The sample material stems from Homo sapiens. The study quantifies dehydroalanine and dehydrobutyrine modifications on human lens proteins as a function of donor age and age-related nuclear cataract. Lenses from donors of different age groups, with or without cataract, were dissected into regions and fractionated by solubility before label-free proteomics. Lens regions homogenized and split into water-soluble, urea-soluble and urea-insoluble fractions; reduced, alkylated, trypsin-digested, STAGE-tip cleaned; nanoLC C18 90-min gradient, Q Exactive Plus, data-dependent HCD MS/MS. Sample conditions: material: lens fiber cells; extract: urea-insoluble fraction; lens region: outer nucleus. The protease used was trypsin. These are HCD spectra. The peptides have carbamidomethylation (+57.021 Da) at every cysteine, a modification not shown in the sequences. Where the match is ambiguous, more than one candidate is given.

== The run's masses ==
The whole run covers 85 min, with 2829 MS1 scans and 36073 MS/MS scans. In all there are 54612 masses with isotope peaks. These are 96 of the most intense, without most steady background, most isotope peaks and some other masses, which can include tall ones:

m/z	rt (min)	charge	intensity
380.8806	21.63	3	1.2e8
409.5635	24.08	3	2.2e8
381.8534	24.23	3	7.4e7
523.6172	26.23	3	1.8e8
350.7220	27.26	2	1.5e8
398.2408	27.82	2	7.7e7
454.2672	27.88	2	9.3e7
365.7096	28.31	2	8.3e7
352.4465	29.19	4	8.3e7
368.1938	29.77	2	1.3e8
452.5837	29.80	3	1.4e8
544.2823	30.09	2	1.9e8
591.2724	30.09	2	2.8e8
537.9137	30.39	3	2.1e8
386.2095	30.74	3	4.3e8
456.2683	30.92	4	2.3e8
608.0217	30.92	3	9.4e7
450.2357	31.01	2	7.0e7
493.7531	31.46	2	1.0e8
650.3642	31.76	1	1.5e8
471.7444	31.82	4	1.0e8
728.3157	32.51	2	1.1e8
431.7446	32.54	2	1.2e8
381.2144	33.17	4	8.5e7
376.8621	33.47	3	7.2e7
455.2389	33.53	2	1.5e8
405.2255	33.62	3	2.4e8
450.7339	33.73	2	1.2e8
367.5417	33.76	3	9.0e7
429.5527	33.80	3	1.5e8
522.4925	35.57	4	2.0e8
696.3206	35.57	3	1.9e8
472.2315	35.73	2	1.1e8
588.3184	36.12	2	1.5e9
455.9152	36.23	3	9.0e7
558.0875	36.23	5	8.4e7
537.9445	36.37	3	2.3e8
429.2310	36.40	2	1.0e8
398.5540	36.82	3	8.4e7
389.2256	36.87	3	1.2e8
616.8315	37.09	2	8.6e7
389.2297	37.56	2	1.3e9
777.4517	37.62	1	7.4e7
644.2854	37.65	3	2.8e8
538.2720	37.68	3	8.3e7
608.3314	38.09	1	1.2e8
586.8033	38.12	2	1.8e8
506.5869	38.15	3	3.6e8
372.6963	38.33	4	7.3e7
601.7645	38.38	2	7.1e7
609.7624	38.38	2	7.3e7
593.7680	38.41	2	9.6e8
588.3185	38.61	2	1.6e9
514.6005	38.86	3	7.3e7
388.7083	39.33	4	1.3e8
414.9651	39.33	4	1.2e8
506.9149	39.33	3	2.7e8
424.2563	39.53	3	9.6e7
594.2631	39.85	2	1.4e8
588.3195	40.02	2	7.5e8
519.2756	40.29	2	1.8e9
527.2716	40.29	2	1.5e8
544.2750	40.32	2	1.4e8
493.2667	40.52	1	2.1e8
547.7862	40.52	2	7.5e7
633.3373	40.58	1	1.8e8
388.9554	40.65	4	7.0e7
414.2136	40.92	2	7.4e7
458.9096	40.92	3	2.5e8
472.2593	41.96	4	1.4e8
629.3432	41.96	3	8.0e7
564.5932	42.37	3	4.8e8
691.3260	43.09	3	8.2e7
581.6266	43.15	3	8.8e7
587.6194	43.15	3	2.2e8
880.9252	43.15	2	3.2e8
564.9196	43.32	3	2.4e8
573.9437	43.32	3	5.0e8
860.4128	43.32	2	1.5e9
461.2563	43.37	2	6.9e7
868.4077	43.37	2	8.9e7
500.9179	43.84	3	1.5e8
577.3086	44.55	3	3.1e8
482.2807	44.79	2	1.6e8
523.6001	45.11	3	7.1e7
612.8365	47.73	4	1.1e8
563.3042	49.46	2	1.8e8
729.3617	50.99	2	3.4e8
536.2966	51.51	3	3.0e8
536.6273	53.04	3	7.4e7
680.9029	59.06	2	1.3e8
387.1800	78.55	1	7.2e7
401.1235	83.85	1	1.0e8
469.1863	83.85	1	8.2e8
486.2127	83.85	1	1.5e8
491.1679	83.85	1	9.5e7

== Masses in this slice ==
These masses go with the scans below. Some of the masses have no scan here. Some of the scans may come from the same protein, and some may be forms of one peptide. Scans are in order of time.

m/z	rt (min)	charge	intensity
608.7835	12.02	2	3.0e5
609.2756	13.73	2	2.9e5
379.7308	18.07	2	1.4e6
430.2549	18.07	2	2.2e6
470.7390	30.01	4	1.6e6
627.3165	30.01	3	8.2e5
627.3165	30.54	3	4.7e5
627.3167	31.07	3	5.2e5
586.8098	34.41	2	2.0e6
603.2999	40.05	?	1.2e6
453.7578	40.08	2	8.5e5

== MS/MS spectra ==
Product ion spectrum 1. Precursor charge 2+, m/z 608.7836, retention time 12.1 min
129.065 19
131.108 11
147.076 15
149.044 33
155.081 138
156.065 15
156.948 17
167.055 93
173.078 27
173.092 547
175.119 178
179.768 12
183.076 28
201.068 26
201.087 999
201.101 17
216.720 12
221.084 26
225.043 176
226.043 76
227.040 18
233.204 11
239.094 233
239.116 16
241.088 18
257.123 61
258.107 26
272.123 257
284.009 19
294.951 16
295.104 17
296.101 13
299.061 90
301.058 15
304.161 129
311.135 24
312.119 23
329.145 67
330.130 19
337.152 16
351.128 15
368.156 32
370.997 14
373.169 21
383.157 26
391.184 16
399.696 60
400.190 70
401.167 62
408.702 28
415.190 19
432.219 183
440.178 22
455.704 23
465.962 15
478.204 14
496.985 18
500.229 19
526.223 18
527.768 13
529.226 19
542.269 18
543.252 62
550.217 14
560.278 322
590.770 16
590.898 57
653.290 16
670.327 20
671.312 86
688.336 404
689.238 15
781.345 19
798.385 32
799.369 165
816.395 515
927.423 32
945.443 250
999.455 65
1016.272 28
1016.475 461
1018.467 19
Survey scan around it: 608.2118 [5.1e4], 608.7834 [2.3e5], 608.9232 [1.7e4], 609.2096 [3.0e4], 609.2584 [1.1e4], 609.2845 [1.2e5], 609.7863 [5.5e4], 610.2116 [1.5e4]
ID: AEAEQQQQER
Probability correct: 0.99
Other contenders: none
Source protein: Phakinin (BFSP2, Q13515)
Explained peaks: {"173.092": "a2", "175.119": "y1", "183.076": "b2-H2O", "201.087": "b2", "257.123": "int(QQ)", "258.107": "int(EQ)", "272.123": "b3", "304.161": "y2", "311.135": "int(AEQ-H2O)", "312.119": "int(EAE-H2O)", "329.145": "int(AEQ)", "330.130": "int(EAE)", "373.169": "a4", "383.157": "b4-H2O", "399.696": "y6-H2O++", "400.190": "y6-NH3++", "401.167": "b4", "408.702": "y6++", "415.190": "y3-NH3", "432.219": "y3", "500.229": "y8-NH3++", "529.226": "b5", "542.269": "y4-H2O", "543.252": "y4-NH3", "560.278": "y4", "670.327": "y5-H2O", "671.312": "y5-NH3", "688.336": "y5", "798.385": "y6-H2O", "799.369": "y6-NH3", "816.395": "y6", "927.423": "y7-H2O", "945.443": "y7", "999.455": "y8-NH3", "1016.475": "y8"}

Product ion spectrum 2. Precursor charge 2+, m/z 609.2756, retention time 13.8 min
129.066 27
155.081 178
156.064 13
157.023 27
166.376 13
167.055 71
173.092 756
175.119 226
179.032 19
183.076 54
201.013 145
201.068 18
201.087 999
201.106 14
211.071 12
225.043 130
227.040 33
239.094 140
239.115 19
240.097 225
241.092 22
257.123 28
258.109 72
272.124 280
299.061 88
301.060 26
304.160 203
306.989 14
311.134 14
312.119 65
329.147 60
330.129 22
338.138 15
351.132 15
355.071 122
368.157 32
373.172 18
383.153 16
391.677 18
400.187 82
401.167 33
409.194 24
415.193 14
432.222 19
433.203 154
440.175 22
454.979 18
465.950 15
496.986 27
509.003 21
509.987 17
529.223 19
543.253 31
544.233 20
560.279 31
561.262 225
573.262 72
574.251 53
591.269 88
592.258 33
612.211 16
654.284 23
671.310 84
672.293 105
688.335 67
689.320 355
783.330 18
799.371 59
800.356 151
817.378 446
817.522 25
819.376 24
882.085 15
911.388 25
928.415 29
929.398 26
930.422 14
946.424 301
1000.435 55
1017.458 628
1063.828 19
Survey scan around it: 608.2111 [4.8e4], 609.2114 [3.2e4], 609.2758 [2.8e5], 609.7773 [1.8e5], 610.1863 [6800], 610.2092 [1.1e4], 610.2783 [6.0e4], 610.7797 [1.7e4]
Against scan 1, this peptide measures about 0.98 Da heavier. The peaks in common include scan 1's b2, b3, b4, b5, y1 and y2. Moved by the same mass, divided by the ion's charge: scan 1's y3 to 433.203, y4 to 561.262, y5 to 689.320, y6 to 817.378, y6++ to 409.194.
ID: AEAEQQQQ(deam)ER
Probability correct: 0.80
Other contenders: AEAEQQQ(deam)QER (confidence 0.15)
The doubt is over which residue is modified.
Source protein: Phakinin (BFSP2, Q13515)
Explained peaks, taking the likeliest candidate: {"173.092": "a2", "175.119": "y1", "183.076": "b2-H2O", "201.087": "b2", "240.097": "int(EQ-H2O)", "257.123": "int(QQ)", "258.109": "int(EQ)", "272.124": "b3", "304.160": "y2", "311.134": "int(AEQ-H2O)", "312.119": "int(EAE-H2O)", "329.147": "int(AEQ)", "330.129": "int(EAE)", "373.172": "a4", "383.153": "b4-H2O", "400.187": "y6-H2O++", "401.167": "b4", "409.194": "y6++", "415.193": "y3-H2O", "433.203": "y3", "529.223": "b5", "543.253": "y4-H2O", "544.233": "y4-NH3", "561.262": "y4", "671.310": "y5-H2O", "672.293": "y5-NH3", "689.320": "y5", "799.371": "y6-H2O", "800.356": "y6-NH3", "817.378": "y6", "928.415": "y7-H2O", "929.398": "y7-NH3", "946.424": "y7", "1000.435": "y8-NH3", "1017.458": "y8"}

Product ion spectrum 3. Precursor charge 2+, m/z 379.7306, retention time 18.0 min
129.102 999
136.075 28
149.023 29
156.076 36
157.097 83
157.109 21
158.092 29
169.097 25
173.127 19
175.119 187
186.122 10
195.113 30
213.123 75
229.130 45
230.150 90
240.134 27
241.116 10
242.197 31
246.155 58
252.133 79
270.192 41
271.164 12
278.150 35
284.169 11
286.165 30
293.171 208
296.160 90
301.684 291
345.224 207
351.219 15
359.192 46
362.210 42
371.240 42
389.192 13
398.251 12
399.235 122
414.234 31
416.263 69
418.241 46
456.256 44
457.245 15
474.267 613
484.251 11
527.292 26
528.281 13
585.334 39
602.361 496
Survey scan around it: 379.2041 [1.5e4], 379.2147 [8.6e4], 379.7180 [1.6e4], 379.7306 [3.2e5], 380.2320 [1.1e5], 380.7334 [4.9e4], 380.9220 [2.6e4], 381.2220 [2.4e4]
ID: GVKEVAR
Probability correct: 0.99
Other contenders: none
Source protein: Lengsin (LGSN, Q5TDP6)
Explained peaks: {"129.102": "a2", "157.097": "b2", "157.109": "y1-H2O", "158.092": "y1-NH3", "175.119": "y1", "229.130": "y2-NH3", "246.155": "y2", "293.171": "y5-NH3++", "301.684": "y5++", "345.224": "y3", "351.219": "y6++", "414.234": "b4", "456.256": "y4-H2O", "457.245": "y4-NH3", "474.267": "y4", "585.334": "y5-NH3", "602.361": "y5"}

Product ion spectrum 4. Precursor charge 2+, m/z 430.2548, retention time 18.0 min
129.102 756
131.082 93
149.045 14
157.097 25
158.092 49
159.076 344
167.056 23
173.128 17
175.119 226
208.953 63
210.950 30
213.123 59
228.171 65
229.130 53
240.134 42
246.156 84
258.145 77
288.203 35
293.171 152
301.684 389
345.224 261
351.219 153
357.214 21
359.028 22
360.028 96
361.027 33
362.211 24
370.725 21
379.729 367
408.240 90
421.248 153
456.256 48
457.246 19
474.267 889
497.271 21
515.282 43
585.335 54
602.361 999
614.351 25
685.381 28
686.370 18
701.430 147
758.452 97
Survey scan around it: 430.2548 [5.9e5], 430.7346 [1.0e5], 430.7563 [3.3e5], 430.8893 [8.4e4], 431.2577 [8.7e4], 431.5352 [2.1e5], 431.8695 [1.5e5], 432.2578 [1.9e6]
Relative to scan 3, the neutral mass is about 101.05 Da heavier. The two peak together, so the shorter may have broken off the longer in the ion source. Recurring here: that scan's y1, y2, y3, y4, y5, y5++ and y6++. Moved by the same mass: scan 3's b2 to 258.145 (b3 here), b4 to 515.282 (b5 here).
ID: TGVKEVAR
Probability correct: 0.99
Other contenders: none
Source protein: Lengsin (LGSN, Q5TDP6)
Explained peaks: {"129.102": "int(GV-CO)", "131.082": "a2", "157.097": "int(GV)", "158.092": "y1-NH3", "159.076": "b2", "175.119": "y1", "228.171": "int(VK)", "229.130": "y2-NH3", "240.134": "b3-H2O", "246.156": "y2", "258.145": "b3", "293.171": "y5-NH3++", "301.684": "y5++", "345.224": "y3", "351.219": "y6++", "357.214": "int(VKE)", "370.725": "y7-H2O++", "379.729": "y7++", "421.248": "p-H2O++", "456.256": "y4-H2O", "474.267": "y4", "497.271": "b5-H2O", "515.282": "b5", "585.335": "y5-NH3", "602.361": "y5", "614.351": "b6", "701.430": "y6", "758.452": "y7"}

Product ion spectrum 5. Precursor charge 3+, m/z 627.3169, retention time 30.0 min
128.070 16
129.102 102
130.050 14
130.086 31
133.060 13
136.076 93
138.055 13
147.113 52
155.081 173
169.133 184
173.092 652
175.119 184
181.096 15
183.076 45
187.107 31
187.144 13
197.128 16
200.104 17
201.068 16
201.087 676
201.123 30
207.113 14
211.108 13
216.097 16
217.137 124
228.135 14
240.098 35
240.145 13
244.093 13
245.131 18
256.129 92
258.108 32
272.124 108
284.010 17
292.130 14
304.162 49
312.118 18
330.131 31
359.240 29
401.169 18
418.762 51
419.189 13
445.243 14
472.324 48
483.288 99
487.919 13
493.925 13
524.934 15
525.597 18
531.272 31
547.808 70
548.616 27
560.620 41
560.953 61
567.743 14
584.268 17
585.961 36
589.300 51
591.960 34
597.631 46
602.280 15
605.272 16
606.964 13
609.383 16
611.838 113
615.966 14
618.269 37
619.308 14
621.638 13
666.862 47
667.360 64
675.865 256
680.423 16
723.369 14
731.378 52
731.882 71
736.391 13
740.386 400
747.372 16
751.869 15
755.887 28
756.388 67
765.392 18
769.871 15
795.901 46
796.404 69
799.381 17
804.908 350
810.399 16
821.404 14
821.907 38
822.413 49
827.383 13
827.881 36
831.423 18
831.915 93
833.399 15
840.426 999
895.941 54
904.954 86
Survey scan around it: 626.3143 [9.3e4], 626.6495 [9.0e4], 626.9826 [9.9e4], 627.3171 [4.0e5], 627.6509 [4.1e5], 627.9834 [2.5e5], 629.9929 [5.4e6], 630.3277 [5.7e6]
Against scan 1, the neutral mass is about 663.38 Da heavier. Shared peaks include that scan's b2, b3, b4 and y1. Shifted by that mass, divided by the ion's charge: that scan's y6++ to 740.386 (y12++ here).
ID: AEAEQ(deam)QQQ(deam)ERAHLLAR
Probability correct: 0.90
Other contenders: AEAEQ(deam)QQ(deam)QERAHLLAR (confidence 0.05)
The doubt is over which residue is modified.
Source protein: Phakinin (BFSP2, Q13515)
Explained peaks, taking the likeliest candidate: {"173.092": "a2", "175.119": "y1", "183.076": "b2-H2O", "201.087": "b2", "258.108": "int(Q(deam)Q)", "272.124": "b3", "312.118": "int(EAE-H2O)", "330.131": "int(EAE)", "359.240": "y3", "401.169": "b4", "418.762": "y7++", "472.324": "y4", "483.288": "y8++", "547.808": "y9++", "560.620": "y14+++", "560.953": "y14+++ iso1", "609.383": "y5", "611.838": "y10++", "621.638": "p-NH3+++", "666.862": "y11-H2O++", "667.360": "y11-H2O++ iso1", "675.865": "y11++", "680.423": "y6", "731.378": "y12-H2O++", "731.882": "y12-H2O++ iso1", "740.386": "y12++", "795.901": "y13-H2O++", "796.404": "y13-H2O++ iso1", "804.908": "y13++", "831.423": "y14-H2O++", "831.915": "y14-NH3++", "840.426": "y14++", "895.941": "y15-H2O++", "904.954": "y15++"}

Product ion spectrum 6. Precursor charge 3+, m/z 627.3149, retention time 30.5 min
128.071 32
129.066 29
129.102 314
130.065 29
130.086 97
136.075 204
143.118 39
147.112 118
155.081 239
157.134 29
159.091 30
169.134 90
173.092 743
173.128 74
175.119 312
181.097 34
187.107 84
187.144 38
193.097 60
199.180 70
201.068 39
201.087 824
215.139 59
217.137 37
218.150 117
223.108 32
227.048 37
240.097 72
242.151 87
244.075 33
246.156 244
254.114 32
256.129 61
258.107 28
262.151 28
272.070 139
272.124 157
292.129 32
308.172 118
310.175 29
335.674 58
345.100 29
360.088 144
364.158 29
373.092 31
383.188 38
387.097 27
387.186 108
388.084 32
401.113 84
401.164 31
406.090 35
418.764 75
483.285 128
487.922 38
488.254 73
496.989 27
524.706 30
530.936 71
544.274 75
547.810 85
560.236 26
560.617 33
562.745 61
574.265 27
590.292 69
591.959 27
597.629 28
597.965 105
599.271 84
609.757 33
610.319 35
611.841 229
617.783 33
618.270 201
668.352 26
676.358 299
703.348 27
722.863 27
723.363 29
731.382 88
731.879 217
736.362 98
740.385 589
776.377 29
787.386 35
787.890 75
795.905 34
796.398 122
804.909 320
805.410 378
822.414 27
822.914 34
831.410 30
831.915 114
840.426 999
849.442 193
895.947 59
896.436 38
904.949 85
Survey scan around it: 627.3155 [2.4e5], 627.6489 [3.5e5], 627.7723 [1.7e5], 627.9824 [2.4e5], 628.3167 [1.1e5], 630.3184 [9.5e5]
The same precursor as scan 5. A modification may sit on another residue here, which would move the fragments between the two sites. The peaks in common include that scan's y8++, y9++, y10++, y12++, y13++, y14++, y14+++ and y15++.
ID: AEAEQQ(deam)QQ(deam)ERAHLLAR
Probability correct: 0.80
Other contenders: AEAEQQQ(deam)Q(deam)ERAHLLAR (confidence 0.10); AEAEQQ(deam)Q(deam)QERAHLLAR (confidence 0.05)
The doubt is over which residue is modified.
Source protein: Phakinin (BFSP2, Q13515)
Explained peaks, taking the likeliest candidate: {"173.092": "a2", "175.119": "y1", "201.087": "b2", "240.097": "int(EQ-H2O)", "246.156": "y2", "254.114": "b3-H2O", "258.107": "int(EQ)", "272.124": "b3", "401.164": "b4", "418.764": "y7++", "483.285": "y8++", "547.810": "y9++", "560.617": "y14+++", "611.841": "y10++", "676.358": "y11++", "731.382": "y12-H2O++", "731.879": "y12-NH3++", "740.385": "y12++", "795.905": "y13-H2O++", "796.398": "y13-NH3++", "804.909": "y13++", "805.410": "y13++ iso1", "831.915": "y14-NH3++", "840.426": "y14++", "895.947": "y15-H2O++", "896.436": "y15-NH3++", "904.949": "y15++"}

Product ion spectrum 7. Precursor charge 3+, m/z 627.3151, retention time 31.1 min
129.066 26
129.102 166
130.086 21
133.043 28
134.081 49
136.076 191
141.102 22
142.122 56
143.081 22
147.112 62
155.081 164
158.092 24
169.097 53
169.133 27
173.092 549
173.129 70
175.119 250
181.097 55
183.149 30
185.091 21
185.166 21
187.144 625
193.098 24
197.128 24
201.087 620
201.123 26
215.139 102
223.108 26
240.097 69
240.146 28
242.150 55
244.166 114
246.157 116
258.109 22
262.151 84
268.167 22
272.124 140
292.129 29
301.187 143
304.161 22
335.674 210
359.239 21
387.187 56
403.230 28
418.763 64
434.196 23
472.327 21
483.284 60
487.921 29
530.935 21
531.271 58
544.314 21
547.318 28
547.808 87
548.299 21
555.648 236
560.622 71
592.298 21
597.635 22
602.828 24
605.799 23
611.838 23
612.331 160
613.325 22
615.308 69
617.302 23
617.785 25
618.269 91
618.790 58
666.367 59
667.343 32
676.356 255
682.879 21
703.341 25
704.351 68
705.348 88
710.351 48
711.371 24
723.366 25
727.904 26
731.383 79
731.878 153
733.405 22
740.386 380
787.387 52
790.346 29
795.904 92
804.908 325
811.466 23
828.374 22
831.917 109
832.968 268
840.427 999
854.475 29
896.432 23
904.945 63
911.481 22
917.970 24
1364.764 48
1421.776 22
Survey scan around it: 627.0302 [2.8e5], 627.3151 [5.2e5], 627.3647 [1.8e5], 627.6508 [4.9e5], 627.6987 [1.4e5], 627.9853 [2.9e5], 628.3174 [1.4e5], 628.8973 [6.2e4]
The same precursor as scan 5. A modification may sit on another residue here, which would move the fragments between the two sites. The peaks in common include that scan's y7++, y8++, y9++, y12++, y13++, y14++, y14+++ and y15++.
ID: AEAEQQQ(deam)Q(deam)ERAHLLAR
Probability correct: 0.60
Other contenders: AEAEQQ(deam)QQ(deam)ERAHLLAR (confidence 0.30); AEAEQQ(deam)Q(deam)QERAHLLAR (confidence 0.10)
The doubt is over which residue is modified.
Source protein: Phakinin (BFSP2, Q13515)
Explained peaks, taking the likeliest candidate: {"158.092": "y1-NH3", "173.092": "a2", "175.119": "y1", "201.087": "b2", "240.097": "int(EQ-H2O)", "246.157": "y2", "258.109": "int(EQ)", "272.124": "b3", "359.239": "y3", "418.763": "y7++", "472.327": "y4", "483.284": "y8++", "547.808": "y9++", "560.622": "y14+++", "612.331": "y10++", "667.343": "y11-H2O++", "676.356": "y11++", "731.383": "y12-H2O++", "731.878": "y12-NH3++", "740.386": "y12++", "795.904": "y13-H2O++", "804.908": "y13++", "831.917": "y14-NH3++", "840.427": "y14++", "896.432": "y15-NH3++", "904.945": "y15++"}

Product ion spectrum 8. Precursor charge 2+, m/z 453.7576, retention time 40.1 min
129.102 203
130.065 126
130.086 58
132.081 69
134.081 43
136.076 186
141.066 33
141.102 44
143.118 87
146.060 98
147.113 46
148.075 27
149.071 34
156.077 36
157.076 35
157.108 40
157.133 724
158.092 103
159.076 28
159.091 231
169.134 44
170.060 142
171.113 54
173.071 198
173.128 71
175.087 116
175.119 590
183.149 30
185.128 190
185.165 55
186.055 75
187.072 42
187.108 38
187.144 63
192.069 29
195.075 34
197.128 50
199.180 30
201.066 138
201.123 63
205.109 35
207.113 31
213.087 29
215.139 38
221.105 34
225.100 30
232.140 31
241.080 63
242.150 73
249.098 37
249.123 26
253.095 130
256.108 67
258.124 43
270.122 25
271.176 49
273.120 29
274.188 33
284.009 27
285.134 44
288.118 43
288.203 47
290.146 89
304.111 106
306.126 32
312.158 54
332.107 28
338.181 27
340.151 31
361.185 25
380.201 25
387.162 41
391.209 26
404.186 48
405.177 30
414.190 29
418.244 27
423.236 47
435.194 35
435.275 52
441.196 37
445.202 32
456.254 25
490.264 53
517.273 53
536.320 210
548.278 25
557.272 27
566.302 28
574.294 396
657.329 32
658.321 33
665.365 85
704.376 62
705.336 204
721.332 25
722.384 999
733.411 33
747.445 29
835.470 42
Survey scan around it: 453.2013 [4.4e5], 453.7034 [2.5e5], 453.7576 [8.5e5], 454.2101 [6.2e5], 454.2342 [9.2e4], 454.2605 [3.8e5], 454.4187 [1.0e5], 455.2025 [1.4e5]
ID: ALGETFIR
Probability correct: 0.99
Other contenders: none
Source protein: Lengsin (LGSN, Q5TDP6)
Explained peaks: {"157.108": "y1-H2O", "157.133": "a2", "158.092": "y1-NH3", "175.119": "y1", "185.128": "b2", "242.150": "b3", "271.176": "y2-NH3", "288.118": "int(GET)", "288.203": "y2", "418.244": "y7++", "435.275": "y3", "536.320": "y4", "665.365": "y5", "704.376": "y6-H2O", "722.384": "y6", "835.470": "y7"}

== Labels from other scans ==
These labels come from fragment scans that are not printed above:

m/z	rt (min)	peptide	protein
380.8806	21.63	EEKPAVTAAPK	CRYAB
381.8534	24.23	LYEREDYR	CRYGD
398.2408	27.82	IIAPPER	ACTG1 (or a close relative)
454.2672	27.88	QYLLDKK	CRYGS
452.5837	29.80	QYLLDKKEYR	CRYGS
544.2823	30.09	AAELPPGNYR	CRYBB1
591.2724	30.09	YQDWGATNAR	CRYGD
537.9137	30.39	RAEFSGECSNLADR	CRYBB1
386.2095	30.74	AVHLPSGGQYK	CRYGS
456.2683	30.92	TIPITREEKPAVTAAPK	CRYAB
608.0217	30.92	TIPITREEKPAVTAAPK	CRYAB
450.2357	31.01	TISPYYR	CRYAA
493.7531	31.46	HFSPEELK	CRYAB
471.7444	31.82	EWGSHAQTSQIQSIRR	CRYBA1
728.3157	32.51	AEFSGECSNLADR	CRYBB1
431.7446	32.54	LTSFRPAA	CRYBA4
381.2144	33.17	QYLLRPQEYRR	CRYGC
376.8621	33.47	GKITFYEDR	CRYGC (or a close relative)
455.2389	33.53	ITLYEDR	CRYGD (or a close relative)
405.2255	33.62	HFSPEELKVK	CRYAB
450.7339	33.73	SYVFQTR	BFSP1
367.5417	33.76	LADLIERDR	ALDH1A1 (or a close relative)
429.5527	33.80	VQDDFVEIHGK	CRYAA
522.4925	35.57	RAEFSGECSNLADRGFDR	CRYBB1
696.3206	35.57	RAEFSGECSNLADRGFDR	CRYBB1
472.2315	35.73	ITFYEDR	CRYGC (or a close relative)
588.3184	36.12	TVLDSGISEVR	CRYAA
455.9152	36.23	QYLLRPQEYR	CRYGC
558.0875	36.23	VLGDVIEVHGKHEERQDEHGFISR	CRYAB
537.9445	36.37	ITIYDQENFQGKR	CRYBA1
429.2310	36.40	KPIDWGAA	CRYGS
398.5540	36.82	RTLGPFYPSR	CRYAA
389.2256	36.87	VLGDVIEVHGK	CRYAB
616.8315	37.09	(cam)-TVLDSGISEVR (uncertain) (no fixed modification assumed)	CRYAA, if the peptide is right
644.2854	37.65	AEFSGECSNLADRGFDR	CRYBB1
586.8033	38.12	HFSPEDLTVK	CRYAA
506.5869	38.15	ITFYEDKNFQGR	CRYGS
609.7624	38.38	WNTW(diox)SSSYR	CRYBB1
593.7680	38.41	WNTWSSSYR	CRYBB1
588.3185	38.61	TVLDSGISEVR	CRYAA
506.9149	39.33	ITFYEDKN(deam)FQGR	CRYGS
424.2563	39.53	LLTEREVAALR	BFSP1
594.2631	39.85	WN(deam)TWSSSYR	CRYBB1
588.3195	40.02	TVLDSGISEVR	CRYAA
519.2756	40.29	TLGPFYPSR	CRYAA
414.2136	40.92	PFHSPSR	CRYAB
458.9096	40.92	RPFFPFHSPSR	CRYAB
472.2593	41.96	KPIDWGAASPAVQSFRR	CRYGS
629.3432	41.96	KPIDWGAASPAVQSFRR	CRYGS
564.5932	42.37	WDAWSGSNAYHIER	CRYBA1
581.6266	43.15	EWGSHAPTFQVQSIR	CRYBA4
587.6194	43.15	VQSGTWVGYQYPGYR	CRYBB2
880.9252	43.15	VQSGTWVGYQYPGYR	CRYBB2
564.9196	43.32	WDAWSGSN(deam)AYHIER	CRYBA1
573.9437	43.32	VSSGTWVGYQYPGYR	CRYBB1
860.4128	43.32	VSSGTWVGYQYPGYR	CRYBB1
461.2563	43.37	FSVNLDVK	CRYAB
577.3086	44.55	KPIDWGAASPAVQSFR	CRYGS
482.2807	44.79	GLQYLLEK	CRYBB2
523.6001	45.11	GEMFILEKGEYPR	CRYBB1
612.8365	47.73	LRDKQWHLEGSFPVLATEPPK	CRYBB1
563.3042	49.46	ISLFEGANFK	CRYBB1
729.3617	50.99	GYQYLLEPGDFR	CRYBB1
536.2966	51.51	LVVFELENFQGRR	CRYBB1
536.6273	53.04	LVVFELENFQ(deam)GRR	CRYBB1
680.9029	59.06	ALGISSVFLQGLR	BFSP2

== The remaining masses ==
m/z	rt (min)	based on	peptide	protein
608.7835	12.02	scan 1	AEAEQQQQER	BFSP2
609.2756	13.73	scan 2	AEAEQQQQ(deam)ER (site uncertain)	BFSP2
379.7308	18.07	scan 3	GVKEVAR	LGSN
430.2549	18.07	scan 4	TGVKEVAR	LGSN
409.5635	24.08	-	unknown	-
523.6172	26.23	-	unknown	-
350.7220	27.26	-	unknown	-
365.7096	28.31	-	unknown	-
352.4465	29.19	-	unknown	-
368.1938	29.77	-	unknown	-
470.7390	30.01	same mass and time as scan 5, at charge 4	AEAEQ(deam)QQQ(deam)ERAHLLAR (site uncertain)	BFSP2
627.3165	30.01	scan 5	AEAEQ(deam)QQQ(deam)ERAHLLAR (site uncertain)	BFSP2
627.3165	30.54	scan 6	AEAEQQ(deam)QQ(deam)ERAHLLAR (site uncertain)	BFSP2
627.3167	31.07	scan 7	AEAEQQQ(deam)Q(deam)ERAHLLAR (site uncertain)	BFSP2
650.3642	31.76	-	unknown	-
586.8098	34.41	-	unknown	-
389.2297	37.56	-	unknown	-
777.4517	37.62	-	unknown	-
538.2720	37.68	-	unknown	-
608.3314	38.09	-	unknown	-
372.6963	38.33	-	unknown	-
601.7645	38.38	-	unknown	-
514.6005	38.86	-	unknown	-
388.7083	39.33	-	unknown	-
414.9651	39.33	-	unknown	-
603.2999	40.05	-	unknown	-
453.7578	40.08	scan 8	ALGETFIR	LGSN
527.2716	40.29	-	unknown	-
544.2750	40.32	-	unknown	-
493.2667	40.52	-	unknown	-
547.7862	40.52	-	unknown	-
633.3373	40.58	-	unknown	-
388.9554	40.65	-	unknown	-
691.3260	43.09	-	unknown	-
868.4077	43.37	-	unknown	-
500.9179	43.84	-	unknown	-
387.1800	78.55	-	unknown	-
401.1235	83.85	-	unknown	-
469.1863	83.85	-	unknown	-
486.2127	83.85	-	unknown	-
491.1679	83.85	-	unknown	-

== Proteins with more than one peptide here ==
- Scans 1, 2, 5, 6 and 7: 2 peptides of Phakinin (BFSP2, Q13515). These scans cover residues 379-394 of its 415 residues.
- Scans 3, 4 and 8: 3 peptides of Lengsin (LGSN, Q5TDP6). These scans cover residues 287-294 and 475-482 of its 509 residues.